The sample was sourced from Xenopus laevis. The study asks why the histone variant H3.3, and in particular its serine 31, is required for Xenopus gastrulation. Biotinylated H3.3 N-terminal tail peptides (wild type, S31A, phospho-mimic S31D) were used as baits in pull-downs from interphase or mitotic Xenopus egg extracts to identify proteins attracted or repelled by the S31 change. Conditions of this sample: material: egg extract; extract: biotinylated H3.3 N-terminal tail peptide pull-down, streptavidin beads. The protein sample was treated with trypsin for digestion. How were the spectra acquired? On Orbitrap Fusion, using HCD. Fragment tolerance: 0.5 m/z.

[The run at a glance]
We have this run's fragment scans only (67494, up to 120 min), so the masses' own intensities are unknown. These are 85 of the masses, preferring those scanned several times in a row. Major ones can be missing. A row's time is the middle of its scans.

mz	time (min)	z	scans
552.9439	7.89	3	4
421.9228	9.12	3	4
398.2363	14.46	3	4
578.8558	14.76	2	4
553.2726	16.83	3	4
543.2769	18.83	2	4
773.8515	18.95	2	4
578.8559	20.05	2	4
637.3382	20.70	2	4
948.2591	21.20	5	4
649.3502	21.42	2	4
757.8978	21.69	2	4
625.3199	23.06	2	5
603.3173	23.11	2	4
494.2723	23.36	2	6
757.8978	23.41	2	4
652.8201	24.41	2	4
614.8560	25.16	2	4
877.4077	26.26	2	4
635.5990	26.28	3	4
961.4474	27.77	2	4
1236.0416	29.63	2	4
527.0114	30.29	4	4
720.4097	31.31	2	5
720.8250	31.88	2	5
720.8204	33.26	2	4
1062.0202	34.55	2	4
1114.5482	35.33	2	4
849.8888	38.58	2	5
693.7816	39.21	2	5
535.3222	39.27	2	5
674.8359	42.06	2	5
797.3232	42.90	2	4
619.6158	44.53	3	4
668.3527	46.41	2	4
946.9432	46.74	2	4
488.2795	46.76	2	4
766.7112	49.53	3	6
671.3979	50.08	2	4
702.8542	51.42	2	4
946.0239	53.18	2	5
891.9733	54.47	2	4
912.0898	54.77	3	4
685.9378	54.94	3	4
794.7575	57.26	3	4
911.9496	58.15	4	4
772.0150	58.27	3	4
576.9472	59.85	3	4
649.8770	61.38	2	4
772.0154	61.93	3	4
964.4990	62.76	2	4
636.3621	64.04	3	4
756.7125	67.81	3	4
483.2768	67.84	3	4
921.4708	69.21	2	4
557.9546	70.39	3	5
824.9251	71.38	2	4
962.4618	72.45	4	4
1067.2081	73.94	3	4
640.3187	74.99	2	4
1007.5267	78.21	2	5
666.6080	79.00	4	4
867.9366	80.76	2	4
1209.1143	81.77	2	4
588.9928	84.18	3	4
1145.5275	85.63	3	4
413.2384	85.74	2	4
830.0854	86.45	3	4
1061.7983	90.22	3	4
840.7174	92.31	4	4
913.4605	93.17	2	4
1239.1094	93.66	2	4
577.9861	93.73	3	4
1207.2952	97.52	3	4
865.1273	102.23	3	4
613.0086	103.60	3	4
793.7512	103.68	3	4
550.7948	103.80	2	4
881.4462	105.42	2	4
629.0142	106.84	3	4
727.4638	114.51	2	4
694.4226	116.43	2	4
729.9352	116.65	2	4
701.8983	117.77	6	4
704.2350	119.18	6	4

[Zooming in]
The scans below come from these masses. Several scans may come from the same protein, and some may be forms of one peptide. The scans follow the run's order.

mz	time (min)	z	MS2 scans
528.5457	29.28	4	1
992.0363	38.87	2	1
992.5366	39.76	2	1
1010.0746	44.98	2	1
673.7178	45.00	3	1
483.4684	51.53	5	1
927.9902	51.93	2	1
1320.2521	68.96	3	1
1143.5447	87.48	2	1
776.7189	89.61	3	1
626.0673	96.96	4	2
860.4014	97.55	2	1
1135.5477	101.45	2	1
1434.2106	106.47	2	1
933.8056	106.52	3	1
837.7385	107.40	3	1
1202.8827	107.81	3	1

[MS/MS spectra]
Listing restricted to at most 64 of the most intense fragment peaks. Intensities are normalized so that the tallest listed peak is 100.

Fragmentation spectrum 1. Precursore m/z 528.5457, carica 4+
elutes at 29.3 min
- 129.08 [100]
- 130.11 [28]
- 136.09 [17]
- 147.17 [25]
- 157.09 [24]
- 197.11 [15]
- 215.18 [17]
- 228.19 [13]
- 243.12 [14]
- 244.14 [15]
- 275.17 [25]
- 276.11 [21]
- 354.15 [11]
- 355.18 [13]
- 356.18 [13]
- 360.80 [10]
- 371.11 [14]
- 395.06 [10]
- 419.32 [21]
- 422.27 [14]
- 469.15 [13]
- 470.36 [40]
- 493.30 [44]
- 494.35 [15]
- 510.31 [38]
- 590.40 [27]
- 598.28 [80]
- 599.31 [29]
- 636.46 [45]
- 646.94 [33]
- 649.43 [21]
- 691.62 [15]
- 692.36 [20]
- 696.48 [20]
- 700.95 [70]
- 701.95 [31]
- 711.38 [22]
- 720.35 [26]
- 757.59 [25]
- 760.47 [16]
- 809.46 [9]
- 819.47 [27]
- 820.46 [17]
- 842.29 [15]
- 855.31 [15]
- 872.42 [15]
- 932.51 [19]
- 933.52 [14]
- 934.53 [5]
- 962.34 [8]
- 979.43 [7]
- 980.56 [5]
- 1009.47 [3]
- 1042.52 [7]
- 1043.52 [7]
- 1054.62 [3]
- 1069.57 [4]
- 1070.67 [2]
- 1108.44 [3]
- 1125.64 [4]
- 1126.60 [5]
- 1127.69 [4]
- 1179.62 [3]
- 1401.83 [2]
Peak annotations: 129.08 y1-H2O | 147.17 y1 | 228.19 b2 | 275.17 y2 | 360.80 y7^2+ | 422.27 y3 | 470.36 b5 | 493.30 y4 | 494.35 y4 isotope | 510.31 b6-NH3 | 590.40 b12^2+ | 598.28 b7 | 599.31 b7 isotope | 636.46 y12^2+ | 646.94 b13^2+ | 649.43 y6 | 692.36 y13-NH3^2+ or y13-H2O^2+ | 696.48 b14^2+ | 700.95 y13^2+ | 711.38 b8 | 720.35 y7 | 757.59 y14^2+ | 760.47 b16^2+ | 819.47 y8 | 820.46 y8 isotope | 932.51 y9 | 1042.52 b11 | 1069.57 y10 | 1070.67 y10 isotope | 1179.62 b12
Proposed peptide: KVQGGGALEDSHLVAGVAFKK (confidence 0.99)
Protein: T-complex protein 1 subunit eta (LOC495278, Q7ZYP8)

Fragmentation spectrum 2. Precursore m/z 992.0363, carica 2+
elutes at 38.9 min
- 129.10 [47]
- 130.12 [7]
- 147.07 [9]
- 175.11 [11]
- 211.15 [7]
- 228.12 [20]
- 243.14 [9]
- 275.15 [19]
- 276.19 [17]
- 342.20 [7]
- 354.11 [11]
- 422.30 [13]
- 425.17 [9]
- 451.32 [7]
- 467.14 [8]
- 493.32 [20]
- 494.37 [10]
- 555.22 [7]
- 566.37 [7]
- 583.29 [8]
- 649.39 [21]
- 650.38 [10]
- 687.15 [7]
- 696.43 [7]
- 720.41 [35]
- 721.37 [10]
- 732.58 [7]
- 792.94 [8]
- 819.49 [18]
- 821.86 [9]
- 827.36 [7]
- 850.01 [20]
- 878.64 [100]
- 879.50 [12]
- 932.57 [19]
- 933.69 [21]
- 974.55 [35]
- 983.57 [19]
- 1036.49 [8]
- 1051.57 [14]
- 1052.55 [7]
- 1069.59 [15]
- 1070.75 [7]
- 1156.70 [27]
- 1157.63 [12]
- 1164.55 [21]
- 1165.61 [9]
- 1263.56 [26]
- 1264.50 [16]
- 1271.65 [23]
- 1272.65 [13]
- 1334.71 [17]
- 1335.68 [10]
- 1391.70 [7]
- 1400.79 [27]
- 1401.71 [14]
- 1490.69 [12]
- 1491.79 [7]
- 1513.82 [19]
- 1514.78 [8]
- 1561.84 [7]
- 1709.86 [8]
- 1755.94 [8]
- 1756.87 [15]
Compared with scan 1, this peptide measures about 128.10 Da lighter. Recurring here: that scan's y2, y3, y4, y6, y7, y8, y9 and y10. Moved by the same mass, divided by the ion's charge: that scan's b5 to 342.20 (b4 here), b8 to 583.29 (b7 here), b12 to 1051.57 (b11 here), b16^2+ to 696.43 (b15^2+ here).
Peak annotations: 129.10 y1-H2O | 147.07 y1 | 211.15 b2-NH3 | 228.12 b2 | 275.15 y2 | 342.20 b4 | 422.30 y3 | 493.32 y4 | 555.22 a7 | 566.37 b7-NH3 | 583.29 b7 | 649.39 y6 | 650.38 y6 isotope | 696.43 b15^2+ | 720.41 y7 | 721.37 y7 isotope | 792.94 y15^2+ | 819.49 y8 | 827.36 b9 | 850.01 y17^2+ | 878.64 y18^2+ | 932.57 y9 | 933.69 y19-H2O^2+ | 1051.57 b11 | 1069.59 y10 | 1070.75 y10 isotope | 1156.70 y11 | 1157.63 y11 isotope | 1164.55 b12 | 1165.61 b12 isotope | 1263.56 b13 | 1264.50 b13 isotope | 1271.65 y12 | 1272.65 y12 isotope | 1334.71 b14 | 1335.68 b14 isotope | 1391.70 b15 | 1400.79 y13 | 1401.71 y13 isotope | 1490.69 b16 | 1491.79 b16 isotope | 1513.82 y14 | 1514.78 y14 isotope | 1561.84 b17 | 1755.94 y18
Proposed peptide: VQGGGALEDSHLVAGVAFKK (confidence 0.99)
Protein: T-complex protein 1 subunit eta (LOC495278, Q7ZYP8)

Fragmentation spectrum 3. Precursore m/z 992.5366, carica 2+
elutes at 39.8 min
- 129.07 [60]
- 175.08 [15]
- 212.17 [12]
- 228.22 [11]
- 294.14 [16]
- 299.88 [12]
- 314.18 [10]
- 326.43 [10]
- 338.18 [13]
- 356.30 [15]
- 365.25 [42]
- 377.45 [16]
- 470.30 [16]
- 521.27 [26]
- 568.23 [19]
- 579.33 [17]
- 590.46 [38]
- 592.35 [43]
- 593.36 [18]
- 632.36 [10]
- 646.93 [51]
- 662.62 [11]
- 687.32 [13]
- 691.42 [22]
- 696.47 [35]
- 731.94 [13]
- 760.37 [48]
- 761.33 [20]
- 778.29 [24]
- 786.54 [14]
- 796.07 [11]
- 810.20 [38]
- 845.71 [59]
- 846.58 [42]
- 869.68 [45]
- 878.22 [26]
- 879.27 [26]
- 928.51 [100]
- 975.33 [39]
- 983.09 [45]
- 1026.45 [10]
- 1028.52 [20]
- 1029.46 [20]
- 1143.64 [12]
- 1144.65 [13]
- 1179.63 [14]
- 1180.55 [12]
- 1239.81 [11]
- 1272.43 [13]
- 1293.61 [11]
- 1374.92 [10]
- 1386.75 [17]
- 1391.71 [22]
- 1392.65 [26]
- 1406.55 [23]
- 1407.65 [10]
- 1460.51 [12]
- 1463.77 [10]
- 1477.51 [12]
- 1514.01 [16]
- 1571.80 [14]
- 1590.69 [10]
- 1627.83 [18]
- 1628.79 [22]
Peak annotations: 129.07 y1-H2O | 228.22 b2 | 294.14 y2 | 338.18 b3-H2O | 356.30 b3 | 365.25 y3 | 470.30 b5 | 521.27 y5 | 590.46 b12^2+ | 592.35 y6 | 593.36 y6 isotope | 646.93 b13^2+ | 691.42 y7 | 696.47 b14^2+ | 731.94 b15^2+ | 760.37 b16^2+ | 810.20 b17^2+ | 845.71 b18^2+ | 869.68 y18-H2O^2+ | 983.09 prec-H2O^2+ | 1028.52 y10 | 1143.64 y11 | 1179.63 b12 | 1180.55 b12 isotope | 1391.71 b14 | 1627.83 y17 | 1628.79 y17 isotope
Proposed peptide: KVQGGGALEDSHLVAGVAFK with an M+1 precursor (confidence 0.99)
Protein: T-complex protein 1 subunit eta (LOC495278, Q7ZYP8)

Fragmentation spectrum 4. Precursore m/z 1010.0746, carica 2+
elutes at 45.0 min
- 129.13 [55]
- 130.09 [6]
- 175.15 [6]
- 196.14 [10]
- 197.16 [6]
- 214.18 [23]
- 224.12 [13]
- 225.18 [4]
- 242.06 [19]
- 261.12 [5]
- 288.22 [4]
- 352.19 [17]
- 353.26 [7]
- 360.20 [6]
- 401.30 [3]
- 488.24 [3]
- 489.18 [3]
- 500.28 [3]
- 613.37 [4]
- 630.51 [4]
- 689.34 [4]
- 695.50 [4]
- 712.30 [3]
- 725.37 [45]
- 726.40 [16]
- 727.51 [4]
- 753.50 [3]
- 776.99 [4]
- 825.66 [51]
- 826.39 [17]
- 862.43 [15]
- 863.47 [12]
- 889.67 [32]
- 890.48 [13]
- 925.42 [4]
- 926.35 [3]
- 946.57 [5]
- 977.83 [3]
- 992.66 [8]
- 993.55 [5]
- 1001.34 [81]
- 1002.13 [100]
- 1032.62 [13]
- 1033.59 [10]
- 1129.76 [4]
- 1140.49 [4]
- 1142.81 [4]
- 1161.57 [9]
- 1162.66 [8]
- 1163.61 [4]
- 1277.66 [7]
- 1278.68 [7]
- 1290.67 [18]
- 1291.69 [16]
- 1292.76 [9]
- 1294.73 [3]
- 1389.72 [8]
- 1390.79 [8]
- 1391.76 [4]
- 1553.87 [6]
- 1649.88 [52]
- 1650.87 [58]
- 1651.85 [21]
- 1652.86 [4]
Peak annotations: 175.15 y1 | 214.18 a2 | 224.12 b2-H2O | 242.06 b2 | 288.22 y2 | 352.19 b3-H2O | 401.30 y3 | 488.24 y8^2+ | 500.28 y4 | 613.37 b5-NH3 | 695.50 y12^2+ | 712.30 b6-NH3 | 725.37 y6 | 726.40 y6 isotope | 776.99 y13^2+ | 825.66 y14^2+ | 862.43 y7 | 889.67 y15^2+ | 1001.34 prec-H2O^2+ | 1032.62 y9 | 1033.59 y9 isotope | 1140.49 b10-NH3 | 1161.57 y10 | 1162.66 y10 isotope | 1277.66 b11-NH3 | 1290.67 y11 | 1291.69 y11 isotope | 1294.73 b11 | 1389.72 y12 | 1390.79 y12 isotope | 1649.88 y14 | 1650.87 y14 isotope
Proposed peptide: QLKPYVEEGLHPQVIIR (confidence 0.99)
Protein: T-complex protein 1 subunit eta (LOC495278, Q7ZYP8)

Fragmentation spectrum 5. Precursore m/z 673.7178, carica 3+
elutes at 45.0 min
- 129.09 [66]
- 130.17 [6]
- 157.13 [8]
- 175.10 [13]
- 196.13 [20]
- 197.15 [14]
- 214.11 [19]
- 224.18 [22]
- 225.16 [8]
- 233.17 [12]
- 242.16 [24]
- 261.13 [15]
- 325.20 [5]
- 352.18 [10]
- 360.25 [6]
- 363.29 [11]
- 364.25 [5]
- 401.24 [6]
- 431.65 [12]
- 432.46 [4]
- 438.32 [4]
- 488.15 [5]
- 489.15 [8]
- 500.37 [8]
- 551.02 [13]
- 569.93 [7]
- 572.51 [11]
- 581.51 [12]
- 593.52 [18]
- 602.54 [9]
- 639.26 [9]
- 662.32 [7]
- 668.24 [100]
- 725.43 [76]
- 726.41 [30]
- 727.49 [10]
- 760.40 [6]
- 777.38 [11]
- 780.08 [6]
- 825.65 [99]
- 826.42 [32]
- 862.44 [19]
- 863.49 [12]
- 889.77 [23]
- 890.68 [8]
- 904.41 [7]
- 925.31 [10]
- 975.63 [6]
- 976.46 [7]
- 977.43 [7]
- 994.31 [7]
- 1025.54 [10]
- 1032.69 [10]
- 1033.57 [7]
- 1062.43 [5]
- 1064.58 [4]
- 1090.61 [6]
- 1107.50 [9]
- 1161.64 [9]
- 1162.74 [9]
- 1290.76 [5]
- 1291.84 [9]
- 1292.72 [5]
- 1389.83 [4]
The same neutral mass as scan 4, in a different charge state and at about the same time. Shared peaks include scan 4's y8^2+, y9, y10, y11, y12, y13^2+, y14^2+ and y15^2+.
Peak annotations: 157.13 y1-H2O | 175.10 y1 | 214.11 a2 | 224.18 b2-H2O | 242.16 b2 | 352.18 b3-H2O | 363.29 y6^2+ | 401.24 y3 | 488.15 y8^2+ | 500.37 y4 | 551.02 y14^3+ | 581.51 y10^2+ | 593.52 y15^3+ | 725.43 y6 | 726.41 y6 isotope | 760.40 b13^2+ | 777.38 y13^2+ | 825.65 y14^2+ | 862.44 y7 | 863.49 y7 isotope | 889.77 y15^2+ | 975.63 y8 | 1032.69 y9 | 1033.57 y9 isotope | 1161.64 y10 | 1290.76 y11 | 1389.83 y12
Proposed peptide: QLKPYVEEGLHPQVIIR (confidence 0.99)
Protein: T-complex protein 1 subunit eta (LOC495278, Q7ZYP8)

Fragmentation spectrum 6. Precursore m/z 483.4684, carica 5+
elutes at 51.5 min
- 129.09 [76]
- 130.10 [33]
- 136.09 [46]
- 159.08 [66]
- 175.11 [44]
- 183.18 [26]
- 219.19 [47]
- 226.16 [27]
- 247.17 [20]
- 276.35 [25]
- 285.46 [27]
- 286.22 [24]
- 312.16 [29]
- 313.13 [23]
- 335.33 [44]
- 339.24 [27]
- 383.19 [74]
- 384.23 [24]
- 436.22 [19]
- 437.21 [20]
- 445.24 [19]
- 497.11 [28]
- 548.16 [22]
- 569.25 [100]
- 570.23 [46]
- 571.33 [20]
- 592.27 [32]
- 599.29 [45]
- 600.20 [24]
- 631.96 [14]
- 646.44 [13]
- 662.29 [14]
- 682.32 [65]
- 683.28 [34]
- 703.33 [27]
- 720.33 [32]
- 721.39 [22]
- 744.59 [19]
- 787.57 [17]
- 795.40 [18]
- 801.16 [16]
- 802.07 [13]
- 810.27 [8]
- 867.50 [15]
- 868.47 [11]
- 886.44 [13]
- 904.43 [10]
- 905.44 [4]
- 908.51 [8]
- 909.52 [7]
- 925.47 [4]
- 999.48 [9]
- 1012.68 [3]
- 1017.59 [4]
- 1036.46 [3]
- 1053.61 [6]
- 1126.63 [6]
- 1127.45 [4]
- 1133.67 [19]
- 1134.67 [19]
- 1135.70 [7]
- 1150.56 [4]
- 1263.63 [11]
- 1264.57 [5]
Peak annotations: 136.09 imm. Y | 159.08 imm. W | 175.11 y1 | 312.16 y2 | 339.24 b3-NH3 | 383.19 y3 | 384.23 y3 isotope | 436.22 b4-NH3 | 569.25 y4 | 570.23 y4 isotope | 631.96 b11-H2O^2+ | 682.32 y5 | 683.28 y5 isotope | 744.59 b13-H2O^2+ | 795.40 y6 | 801.16 b14-H2O^2+ | 810.27 b14^2+ | 908.51 y7 | 1036.46 y8 | 1126.63 b10-NH3 | 1127.45 b10-NH3 isotope | 1133.67 y9 | 1263.63 b11-NH3 | 1264.57 b11-NH3 isotope
Proposed peptide: QVKPYVEEGLHPQIIIWAHR (confidence 0.99)
Protein: a variant or close relative of T-complex protein 1 subunit eta (LOC495278, Q7ZYP8)

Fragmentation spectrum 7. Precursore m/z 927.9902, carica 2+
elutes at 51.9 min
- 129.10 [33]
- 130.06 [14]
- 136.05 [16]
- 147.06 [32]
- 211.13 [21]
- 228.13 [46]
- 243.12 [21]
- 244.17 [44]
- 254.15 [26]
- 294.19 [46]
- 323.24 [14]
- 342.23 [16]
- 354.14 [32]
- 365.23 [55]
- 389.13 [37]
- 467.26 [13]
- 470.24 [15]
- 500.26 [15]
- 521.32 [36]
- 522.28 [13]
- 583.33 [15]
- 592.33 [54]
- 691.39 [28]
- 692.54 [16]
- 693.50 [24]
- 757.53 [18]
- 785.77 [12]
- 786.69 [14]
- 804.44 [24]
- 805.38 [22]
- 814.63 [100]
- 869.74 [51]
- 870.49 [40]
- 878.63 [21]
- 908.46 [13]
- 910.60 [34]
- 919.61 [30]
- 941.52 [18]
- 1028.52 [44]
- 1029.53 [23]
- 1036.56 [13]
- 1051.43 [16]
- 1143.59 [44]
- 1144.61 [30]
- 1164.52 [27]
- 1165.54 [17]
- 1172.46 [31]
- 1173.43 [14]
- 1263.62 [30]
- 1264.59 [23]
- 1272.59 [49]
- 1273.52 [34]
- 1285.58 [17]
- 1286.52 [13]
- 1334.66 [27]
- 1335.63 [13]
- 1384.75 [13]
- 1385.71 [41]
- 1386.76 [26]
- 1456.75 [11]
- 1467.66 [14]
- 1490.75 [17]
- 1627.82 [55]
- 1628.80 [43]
Compared with scan 2, the neutral mass is about 128.09 Da lighter. The peaks in common include scan 2's b4, b7, b11, b12, b13, b14, b16 and y1. Shifted by that mass: scan 2's y3 to 294.19 (y2 here), y4 to 365.23 (y3 here), y6 to 521.32 (y5 here), y7 to 592.33 (y6 here), y8 to 691.39 (y7 here).
Peak annotations: 129.10 y1-H2O | 147.06 y1 | 211.13 b2-NH3 | 228.13 b2 | 294.19 y2 | 342.23 b4 | 365.23 y3 | 470.24 b6 | 521.32 y5 | 522.28 y5 isotope | 583.33 b7 | 592.33 y6 | 691.39 y7 | 692.54 y7 isotope | 693.50 y13^2+ | 757.53 y15^2+ | 804.44 y8 | 814.63 y17^2+ | 878.63 y18^2+ | 941.52 y9 | 1028.52 y10 | 1029.53 y10 isotope | 1051.43 b11 | 1143.59 y11 | 1144.61 y11 isotope | 1164.52 b12 | 1165.54 b12 isotope | 1263.62 b13 | 1264.59 b13 isotope | 1272.59 y12 | 1273.52 y12 isotope | 1334.66 b14 | 1335.63 b14 isotope | 1385.71 y13 | 1386.76 y13 isotope | 1456.75 y14 | 1490.75 b16 | 1627.82 y17 | 1628.80 y17 isotope
Proposed peptide: VQGGGALEDSHLVAGVAFK (confidence 0.99)
Protein: T-complex protein 1 subunit eta (LOC495278, Q7ZYP8)

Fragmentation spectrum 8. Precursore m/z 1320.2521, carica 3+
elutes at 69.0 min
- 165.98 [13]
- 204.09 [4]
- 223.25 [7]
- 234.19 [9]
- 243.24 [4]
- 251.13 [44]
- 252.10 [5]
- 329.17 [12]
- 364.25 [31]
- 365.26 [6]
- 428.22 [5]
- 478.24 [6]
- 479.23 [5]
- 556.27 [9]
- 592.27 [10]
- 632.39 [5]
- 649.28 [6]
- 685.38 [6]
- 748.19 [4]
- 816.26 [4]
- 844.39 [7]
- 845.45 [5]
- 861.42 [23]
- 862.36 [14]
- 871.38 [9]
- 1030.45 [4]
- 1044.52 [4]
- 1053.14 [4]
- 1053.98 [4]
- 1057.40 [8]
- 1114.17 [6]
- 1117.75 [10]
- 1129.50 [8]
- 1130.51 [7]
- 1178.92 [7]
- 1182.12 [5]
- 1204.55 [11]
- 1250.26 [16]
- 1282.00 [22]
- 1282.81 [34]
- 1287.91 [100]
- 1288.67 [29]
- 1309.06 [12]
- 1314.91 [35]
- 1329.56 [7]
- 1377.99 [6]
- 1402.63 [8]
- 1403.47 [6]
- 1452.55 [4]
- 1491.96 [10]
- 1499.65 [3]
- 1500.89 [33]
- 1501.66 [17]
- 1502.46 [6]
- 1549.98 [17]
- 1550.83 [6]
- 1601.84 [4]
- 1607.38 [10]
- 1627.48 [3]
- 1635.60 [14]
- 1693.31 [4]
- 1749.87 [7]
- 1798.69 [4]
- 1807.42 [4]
Peak annotations: no ion series assigned
Proposed peptide: unidentified

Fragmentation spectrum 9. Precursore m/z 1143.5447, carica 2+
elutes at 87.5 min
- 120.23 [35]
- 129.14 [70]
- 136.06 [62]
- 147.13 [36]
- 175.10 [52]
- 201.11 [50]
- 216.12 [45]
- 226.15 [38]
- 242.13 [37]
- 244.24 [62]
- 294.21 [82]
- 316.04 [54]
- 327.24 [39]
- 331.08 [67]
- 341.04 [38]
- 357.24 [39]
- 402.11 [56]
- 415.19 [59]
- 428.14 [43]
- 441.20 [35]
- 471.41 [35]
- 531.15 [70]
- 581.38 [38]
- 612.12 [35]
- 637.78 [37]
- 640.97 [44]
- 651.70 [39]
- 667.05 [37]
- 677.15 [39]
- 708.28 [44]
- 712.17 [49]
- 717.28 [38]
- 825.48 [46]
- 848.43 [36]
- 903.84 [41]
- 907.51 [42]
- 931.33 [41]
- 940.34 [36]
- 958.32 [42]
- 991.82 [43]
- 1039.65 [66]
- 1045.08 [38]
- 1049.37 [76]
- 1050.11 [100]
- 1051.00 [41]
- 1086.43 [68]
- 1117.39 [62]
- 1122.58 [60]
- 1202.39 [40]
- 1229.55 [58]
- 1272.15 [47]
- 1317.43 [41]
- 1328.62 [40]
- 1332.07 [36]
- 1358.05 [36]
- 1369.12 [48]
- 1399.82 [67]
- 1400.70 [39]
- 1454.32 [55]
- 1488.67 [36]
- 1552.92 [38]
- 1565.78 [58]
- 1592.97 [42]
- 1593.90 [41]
Peak annotations: 120.23 imm. F | 129.14 y1-H2O | 147.13 y1 | 216.12 b2 | 294.21 y2 | 331.08 b3 | 402.11 b4 | 441.20 y3 | 531.15 b5 | 712.17 y6 | 825.48 y7 | 1039.65 y9
Proposed peptide: SQDAEVGDGTTSVTLLAAEFM(+15.99)K (confidence 0.99)
Protein: T-complex protein 1 subunit eta (LOC495278, Q7ZYP8)

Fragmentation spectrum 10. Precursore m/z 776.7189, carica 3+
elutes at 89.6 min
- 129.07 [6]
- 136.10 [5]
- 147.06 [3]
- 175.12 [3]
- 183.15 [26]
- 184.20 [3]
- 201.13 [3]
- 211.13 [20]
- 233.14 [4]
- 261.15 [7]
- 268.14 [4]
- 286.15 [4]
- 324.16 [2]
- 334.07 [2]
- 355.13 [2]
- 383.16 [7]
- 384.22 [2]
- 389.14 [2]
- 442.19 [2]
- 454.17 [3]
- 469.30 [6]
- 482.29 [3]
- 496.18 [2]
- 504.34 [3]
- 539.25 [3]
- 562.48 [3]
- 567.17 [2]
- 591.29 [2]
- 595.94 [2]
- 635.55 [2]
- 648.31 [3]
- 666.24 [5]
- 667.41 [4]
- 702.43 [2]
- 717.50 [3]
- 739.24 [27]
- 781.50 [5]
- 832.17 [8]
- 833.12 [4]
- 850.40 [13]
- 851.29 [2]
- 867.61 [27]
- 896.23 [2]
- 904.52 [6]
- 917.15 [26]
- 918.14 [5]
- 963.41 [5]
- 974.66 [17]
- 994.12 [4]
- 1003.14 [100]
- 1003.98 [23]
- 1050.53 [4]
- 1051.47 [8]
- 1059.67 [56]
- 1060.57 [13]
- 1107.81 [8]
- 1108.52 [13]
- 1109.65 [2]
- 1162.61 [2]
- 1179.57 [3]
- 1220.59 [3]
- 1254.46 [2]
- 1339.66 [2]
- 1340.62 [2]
Peak annotations: 136.10 imm. Y | 175.12 y1 | 183.15 a2 | 211.13 b2 | 286.15 y3-NH3 | 324.16 b3 | 389.14 y4-NH3 | 469.30 y8^2+ | 496.18 b5 | 562.48 y10^2+ | 717.50 y12^2+ | 739.24 y20^3+ or a8 | 832.17 y14^2+ or b15^2+ | 867.61 y15^2+ | 917.15 y16^2+ | 974.66 y17^2+ | 1003.14 y18^2+ | 1059.67 y19^2+ | 1108.52 y20^2+
Proposed peptide: LPIGDVATQYFADRDLFCAGR (confidence 0.99)
Protein: T-complex protein 1 subunit eta (LOC495278, Q7ZYP8)

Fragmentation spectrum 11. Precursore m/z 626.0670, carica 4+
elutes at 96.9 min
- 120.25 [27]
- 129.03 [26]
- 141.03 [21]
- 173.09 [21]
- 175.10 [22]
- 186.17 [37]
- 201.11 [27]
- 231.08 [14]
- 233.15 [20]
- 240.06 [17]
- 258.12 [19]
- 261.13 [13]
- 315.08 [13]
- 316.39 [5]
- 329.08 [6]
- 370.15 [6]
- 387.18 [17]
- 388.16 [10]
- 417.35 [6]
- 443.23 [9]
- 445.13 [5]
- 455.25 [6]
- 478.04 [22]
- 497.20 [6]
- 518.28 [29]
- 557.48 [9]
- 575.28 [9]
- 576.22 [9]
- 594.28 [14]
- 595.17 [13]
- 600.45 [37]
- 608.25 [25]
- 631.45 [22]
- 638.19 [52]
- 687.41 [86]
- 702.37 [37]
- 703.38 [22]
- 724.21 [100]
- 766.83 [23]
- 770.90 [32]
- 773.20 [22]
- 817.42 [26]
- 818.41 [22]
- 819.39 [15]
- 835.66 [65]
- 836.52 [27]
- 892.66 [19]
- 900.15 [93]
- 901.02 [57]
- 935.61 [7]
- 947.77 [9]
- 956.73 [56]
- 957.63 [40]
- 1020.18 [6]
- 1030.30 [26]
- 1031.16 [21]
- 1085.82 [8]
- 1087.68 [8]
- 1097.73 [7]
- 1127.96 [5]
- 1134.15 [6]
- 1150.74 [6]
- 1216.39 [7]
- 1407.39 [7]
Peak annotations: 175.10 y1 | 186.17 b3 | 315.08 b4 | 316.39 y5^2+ | 370.15 y3-NH3 | 387.18 y3 | 443.23 b5 | 478.04 y8^2+ | 518.28 y4 | 557.48 y14^3+ | 600.45 y15^3+ | 631.45 y5 | 638.19 y16^3+ | 687.41 y17^3+ | 702.37 y6 | 770.90 y13^2+ | 817.42 y7 | 835.66 y14^2+ | 900.15 y15^2+ | 956.73 y16^2+ | 1030.30 y17^2+
Proposed peptide: GGAEQFLEETERSLHDAIMIVR (confidence 0.99)
Protein: T-complex protein 1 subunit eta (LOC495278, Q7ZYP8)

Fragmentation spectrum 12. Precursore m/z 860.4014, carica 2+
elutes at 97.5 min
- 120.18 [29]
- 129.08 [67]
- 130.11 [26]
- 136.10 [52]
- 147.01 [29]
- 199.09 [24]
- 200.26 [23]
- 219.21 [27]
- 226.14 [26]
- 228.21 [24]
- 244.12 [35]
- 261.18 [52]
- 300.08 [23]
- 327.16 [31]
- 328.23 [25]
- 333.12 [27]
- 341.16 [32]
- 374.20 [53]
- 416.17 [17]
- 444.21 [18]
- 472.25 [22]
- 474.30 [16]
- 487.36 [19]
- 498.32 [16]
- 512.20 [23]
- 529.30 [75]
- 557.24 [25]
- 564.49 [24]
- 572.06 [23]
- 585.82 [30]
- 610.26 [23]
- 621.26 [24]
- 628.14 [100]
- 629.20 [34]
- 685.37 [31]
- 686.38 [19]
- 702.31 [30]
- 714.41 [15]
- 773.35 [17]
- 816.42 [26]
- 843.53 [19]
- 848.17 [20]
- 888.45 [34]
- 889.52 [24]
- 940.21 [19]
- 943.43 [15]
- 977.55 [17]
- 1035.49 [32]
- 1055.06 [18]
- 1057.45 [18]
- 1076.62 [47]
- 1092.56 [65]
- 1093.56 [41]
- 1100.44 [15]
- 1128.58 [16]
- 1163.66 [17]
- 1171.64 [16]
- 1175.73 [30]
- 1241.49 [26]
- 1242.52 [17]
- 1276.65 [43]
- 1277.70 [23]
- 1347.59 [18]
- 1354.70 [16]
Peak annotations: 120.18 imm. F | 129.08 y1-H2O | 147.01 y1 | 261.18 y2 | 300.08 a3 | 374.20 y3 | 487.36 y4 | 557.24 b5 | 610.26 b6-H2O | 628.14 b6 | 629.20 b6 isotope | 685.37 b7 | 702.31 y6 | 773.35 y7 | 888.45 y8 | 889.52 y8 isotope | 1035.49 y9 | 1092.56 y10 | 1093.56 y10 isotope | 1163.66 y11
Proposed peptide: (-17.03)-QLCDNAGFDATNILNK (confidence 0.99)
Protein: T-complex protein 1 subunit eta (LOC495278, Q7ZYP8)

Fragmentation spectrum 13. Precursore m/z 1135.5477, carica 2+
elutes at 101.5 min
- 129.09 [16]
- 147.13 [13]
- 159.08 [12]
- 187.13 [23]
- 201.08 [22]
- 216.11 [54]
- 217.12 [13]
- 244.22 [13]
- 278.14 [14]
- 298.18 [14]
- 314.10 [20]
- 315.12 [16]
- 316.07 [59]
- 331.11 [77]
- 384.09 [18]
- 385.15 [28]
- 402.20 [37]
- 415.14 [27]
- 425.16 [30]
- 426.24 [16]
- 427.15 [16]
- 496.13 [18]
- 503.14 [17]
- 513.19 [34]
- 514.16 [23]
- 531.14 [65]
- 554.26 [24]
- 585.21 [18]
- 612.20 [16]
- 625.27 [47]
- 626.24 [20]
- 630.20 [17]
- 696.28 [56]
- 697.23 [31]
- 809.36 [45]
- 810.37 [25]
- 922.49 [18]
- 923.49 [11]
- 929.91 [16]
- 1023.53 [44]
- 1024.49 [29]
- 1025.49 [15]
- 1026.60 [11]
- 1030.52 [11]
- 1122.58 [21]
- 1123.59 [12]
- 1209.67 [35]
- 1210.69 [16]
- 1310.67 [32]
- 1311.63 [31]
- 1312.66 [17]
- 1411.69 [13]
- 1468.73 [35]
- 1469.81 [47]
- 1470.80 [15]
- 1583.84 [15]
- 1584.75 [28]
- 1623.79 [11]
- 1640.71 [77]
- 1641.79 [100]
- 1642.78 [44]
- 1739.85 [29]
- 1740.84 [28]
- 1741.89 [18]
Relative to scan 9, the neutral mass is about 15.99 Da lighter. Recurring here: scan 9's b2, b3, b4, b5 and y1. Shifted by that mass: that scan's y2 to 278.14, y3 to 425.16, y6 to 696.28, y7 to 809.36, y9 to 1023.53.
Peak annotations: 129.09 y1-H2O | 147.13 y1 | 216.11 b2 | 278.14 y2 | 314.10 b3-NH3 | 331.11 b3 | 384.09 b4-H2O | 385.15 b4-NH3 | 402.20 b4 | 425.16 y3 | 503.14 a5 | 513.19 b5-H2O | 531.14 b5 | 554.26 y4 | 612.20 b6-H2O | 625.27 y5 | 626.24 y5 isotope | 630.20 b6 | 696.28 y6 | 697.23 y6 isotope | 809.36 y7 | 810.37 y7 isotope | 922.49 y8 | 923.49 y8 isotope | 1023.53 y9 | 1024.49 y9 isotope | 1122.58 y10 | 1123.59 y10 isotope | 1209.67 y11 | 1210.69 y11 isotope | 1310.67 y12 | 1311.63 y12 isotope | 1411.69 y13 | 1468.73 y14 | 1583.84 y15 | 1623.79 y16-NH3 | 1640.71 y16 | 1739.85 y17 | 1740.84 y17 isotope
Proposed peptide: SQDAEVGDGTTSVTLLAAEFMK (confidence 0.99)
Protein: T-complex protein 1 subunit eta (LOC495278, Q7ZYP8)

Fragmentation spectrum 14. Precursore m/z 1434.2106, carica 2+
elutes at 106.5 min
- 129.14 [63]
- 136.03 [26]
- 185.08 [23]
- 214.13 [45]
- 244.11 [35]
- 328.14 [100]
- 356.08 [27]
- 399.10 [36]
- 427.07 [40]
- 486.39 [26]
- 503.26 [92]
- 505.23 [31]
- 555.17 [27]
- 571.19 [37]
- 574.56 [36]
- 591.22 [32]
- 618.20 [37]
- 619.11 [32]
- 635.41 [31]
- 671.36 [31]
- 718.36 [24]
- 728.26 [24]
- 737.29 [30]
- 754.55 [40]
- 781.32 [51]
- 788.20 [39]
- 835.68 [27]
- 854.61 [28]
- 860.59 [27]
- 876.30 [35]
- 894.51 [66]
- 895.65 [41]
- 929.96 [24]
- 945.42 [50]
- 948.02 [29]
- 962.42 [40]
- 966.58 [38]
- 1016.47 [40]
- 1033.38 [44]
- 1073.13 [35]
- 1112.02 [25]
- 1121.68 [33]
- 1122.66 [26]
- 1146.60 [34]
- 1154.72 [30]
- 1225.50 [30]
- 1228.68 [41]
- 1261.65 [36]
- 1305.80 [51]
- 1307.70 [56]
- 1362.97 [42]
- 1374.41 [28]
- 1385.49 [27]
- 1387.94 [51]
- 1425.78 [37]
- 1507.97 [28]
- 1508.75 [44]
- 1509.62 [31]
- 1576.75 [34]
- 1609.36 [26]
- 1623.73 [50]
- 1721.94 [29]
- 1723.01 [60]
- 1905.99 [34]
Peak annotations: 129.14 y1-H2O | 136.03 imm. Y | 214.13 b2 | 328.14 b3 | 427.07 b4 | 486.39 y4-NH3 | 503.26 y4 | 618.20 y5 | 671.36 b6 | 754.55 y12^2+ | 781.32 y6 | 894.51 y7 | 895.65 y7 isotope | 945.42 b8-NH3 | 962.42 b8 | 1016.47 b9-NH3 | 1033.38 b9 | 1121.68 y9 | 1122.66 y9 isotope | 1146.60 b10 | 1307.70 y10 | 1721.94 y14 | 1905.99 y16
Proposed peptide: VNNVEDYQAIVDAEWNILYDKLDK (confidence 0.99)
Protein: T-complex protein 1 subunit eta (LOC495278, Q7ZYP8)

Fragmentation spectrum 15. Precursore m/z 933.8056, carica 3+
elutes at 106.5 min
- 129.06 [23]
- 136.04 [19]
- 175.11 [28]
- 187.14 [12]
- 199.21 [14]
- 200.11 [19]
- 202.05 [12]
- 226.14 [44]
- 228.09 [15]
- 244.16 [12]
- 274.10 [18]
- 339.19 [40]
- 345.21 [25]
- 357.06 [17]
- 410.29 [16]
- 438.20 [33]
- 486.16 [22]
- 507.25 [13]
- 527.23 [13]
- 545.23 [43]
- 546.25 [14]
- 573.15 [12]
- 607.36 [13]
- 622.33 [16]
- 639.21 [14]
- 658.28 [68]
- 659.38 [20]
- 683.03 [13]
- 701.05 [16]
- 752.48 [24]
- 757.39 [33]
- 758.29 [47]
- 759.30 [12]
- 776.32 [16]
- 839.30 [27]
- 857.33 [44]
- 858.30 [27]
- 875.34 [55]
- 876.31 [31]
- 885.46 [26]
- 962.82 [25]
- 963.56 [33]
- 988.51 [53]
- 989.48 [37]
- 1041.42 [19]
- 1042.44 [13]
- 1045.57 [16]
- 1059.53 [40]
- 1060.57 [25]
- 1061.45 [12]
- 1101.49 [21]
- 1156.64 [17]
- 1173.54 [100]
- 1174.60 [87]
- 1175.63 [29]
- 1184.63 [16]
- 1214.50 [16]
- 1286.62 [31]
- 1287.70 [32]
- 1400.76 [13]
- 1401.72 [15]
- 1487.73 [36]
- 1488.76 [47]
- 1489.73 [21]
Peak annotations: 175.11 y1 | 187.14 b2 | 202.05 b4^2+ | 274.10 y2 | 345.21 y3 | 486.16 b5-H2O | 527.23 y5-H2O | 545.23 y5 | 546.25 y5 isotope | 573.15 b6-H2O | 607.36 b12^2+ | 658.28 y6 | 659.38 y6 isotope | 701.05 y13^2+ | 757.39 y7 | 758.29 b8-H2O | 759.30 b8-H2O isotope | 776.32 b8 | 857.33 b9-H2O | 875.34 b9 | 876.31 b9 isotope | 885.46 y8 | 962.82 y18^2+ | 988.51 y9 | 989.48 y9 isotope | 1041.42 y20^2+ or y10-H2O | 1059.53 y10 | 1060.57 y10 isotope | 1173.54 y11 | 1174.60 y11 isotope | 1286.62 y12 | 1400.76 y13 | 1487.73 y14
Proposed peptide: EGTDTSQGVPQLVSNINACQVIAEAVR (confidence 0.99)
Protein: T-complex protein 1 subunit eta (LOC495278, Q7ZYP8)

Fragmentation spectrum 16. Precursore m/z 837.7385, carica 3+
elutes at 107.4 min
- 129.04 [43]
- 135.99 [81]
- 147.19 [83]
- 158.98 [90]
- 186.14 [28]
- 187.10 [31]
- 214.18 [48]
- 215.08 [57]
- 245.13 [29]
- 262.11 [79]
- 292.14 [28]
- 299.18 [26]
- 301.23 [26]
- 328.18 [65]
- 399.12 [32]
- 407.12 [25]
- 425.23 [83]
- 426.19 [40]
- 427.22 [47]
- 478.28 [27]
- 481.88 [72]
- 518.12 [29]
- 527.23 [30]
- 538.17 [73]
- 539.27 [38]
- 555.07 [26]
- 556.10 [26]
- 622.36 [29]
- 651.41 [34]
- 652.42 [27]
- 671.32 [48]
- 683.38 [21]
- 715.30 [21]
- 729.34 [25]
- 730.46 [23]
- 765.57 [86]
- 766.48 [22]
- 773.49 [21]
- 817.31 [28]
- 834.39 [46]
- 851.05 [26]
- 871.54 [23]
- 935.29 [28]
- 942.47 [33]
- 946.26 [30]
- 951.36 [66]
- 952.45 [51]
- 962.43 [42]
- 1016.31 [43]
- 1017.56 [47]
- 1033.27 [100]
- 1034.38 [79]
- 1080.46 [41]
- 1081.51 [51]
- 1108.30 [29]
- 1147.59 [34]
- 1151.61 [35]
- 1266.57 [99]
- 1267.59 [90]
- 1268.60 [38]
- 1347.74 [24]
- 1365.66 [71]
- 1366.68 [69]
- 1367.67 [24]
Compared with scan 14, the neutral mass is about 356.21 Da lighter. Shared peaks include that scan's b2, b3, b4, b6 and b8. Moved by the same mass: that scan's y4 to 147.19 (y1 here), y5 to 262.11 (y2 here), y6 to 425.23 (y3 here), y7 to 538.17 (y4 here), y9 to 765.57 (y6 here).
Peak annotations: 135.99 imm. Y | 147.19 y1 | 158.98 imm. W | 186.14 a2 | 214.18 b2 | 245.13 y2-NH3 | 262.11 y2 | 328.18 b3 | 407.12 y3-H2O | 425.23 y3 | 427.22 b4 | 538.17 y4 | 651.41 y5 | 671.32 b6 | 683.38 y11^2+ | 765.57 y6 | 766.48 y6 isotope | 817.31 b7-NH3 | 834.39 b7 | 951.36 y7 | 962.43 b8 | 1080.46 y8 | 1151.61 y9 | 1266.57 y10 | 1267.59 y10 isotope | 1365.66 y11 | 1366.68 y11 isotope
Proposed peptide: VNNVEDYQAIVDAEWNILYDK (confidence 0.99)
Protein: T-complex protein 1 subunit eta (LOC495278, Q7ZYP8)

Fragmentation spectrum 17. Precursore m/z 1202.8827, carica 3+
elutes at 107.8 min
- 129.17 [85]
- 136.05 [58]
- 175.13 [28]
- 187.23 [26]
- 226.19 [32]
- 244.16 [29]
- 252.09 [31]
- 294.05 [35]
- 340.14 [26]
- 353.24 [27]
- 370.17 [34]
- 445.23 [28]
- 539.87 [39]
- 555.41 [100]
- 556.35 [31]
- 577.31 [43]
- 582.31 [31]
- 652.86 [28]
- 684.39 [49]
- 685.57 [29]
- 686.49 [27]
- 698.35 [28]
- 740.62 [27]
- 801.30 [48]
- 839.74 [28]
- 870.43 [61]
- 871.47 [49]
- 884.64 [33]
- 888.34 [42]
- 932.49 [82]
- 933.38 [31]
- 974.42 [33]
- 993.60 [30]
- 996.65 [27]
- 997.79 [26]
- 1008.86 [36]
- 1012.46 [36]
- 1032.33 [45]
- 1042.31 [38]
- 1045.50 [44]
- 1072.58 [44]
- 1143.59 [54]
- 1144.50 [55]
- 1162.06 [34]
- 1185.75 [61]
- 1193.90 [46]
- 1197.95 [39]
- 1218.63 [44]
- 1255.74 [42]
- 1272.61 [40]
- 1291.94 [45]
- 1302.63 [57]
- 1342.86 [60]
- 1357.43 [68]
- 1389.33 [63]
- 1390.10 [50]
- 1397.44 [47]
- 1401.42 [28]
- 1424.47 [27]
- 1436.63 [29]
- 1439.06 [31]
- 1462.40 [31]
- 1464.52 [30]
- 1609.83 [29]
Peak annotations: 136.05 imm. Y | 175.13 y1 | 226.19 b5^2+ | 555.41 y5 | 556.35 y5 isotope | 582.31 b6 | 684.39 y6 | 685.57 y6 isotope | 870.43 y7 | 974.42 y17^2+ | 1072.58 y9 | 1143.59 y10 | 1272.61 y11
Proposed peptide: HAQGGMWYGVDVNNEDIADNFEACVWEPAIVR with an M+1 precursor (confidence 0.85); anything else (confidence 0.15)
Protein: a variant or close relative of T-complex protein 1 subunit eta (LOC495278, Q7ZYP8)

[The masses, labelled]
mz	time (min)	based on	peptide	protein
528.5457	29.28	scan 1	KVQGGGALEDSHLVAGVAFKK	T-complex protein 1 subunit eta (Q7ZYP8)
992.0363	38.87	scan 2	VQGGGALEDSHLVAGVAFKK	T-complex protein 1 subunit eta (Q7ZYP8)
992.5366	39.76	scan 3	KVQGGGALEDSHLVAGVAFK with an M+1 precursor	T-complex protein 1 subunit eta (Q7ZYP8)
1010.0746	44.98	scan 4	QLKPYVEEGLHPQVIIR	T-complex protein 1 subunit eta (Q7ZYP8)
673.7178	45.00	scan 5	QLKPYVEEGLHPQVIIR	T-complex protein 1 subunit eta (Q7ZYP8)
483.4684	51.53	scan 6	QVKPYVEEGLHPQIIIWAHR	a variant or close relative of T-complex protein 1 subunit eta (Q7ZYP8)
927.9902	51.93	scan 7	VQGGGALEDSHLVAGVAFK	T-complex protein 1 subunit eta (Q7ZYP8)
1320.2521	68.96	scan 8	unknown	-
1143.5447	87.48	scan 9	SQDAEVGDGTTSVTLLAAEFM(+15.99)K	T-complex protein 1 subunit eta (Q7ZYP8)
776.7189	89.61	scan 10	LPIGDVATQYFADRDLFCAGR	T-complex protein 1 subunit eta (Q7ZYP8)
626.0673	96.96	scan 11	GGAEQFLEETERSLHDAIMIVR	T-complex protein 1 subunit eta (Q7ZYP8)
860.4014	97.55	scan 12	(-17.03)-QLCDNAGFDATNILNK	T-complex protein 1 subunit eta (Q7ZYP8)
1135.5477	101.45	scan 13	SQDAEVGDGTTSVTLLAAEFMK	T-complex protein 1 subunit eta (Q7ZYP8)
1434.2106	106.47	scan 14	VNNVEDYQAIVDAEWNILYDKLDK	T-complex protein 1 subunit eta (Q7ZYP8)
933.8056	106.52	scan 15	EGTDTSQGVPQLVSNINACQVIAEAVR	T-complex protein 1 subunit eta (Q7ZYP8)
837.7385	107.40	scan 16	VNNVEDYQAIVDAEWNILYDK	T-complex protein 1 subunit eta (Q7ZYP8)
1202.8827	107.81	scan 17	HAQGGMWYGVDVNNEDIADNFEACVWEPAIVR with an M+1 precursor	a variant or close relative of T-complex protein 1 subunit eta (Q7ZYP8)

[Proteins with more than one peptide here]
- Scans 1, 2, 3, 4, 5, 6, 7, 9, 10, 11, 12, 13, 14, 15, 16 and 17: 14 peptides of T-complex protein 1 subunit eta (LOC495278, Q7ZYP8) or of its close relatives.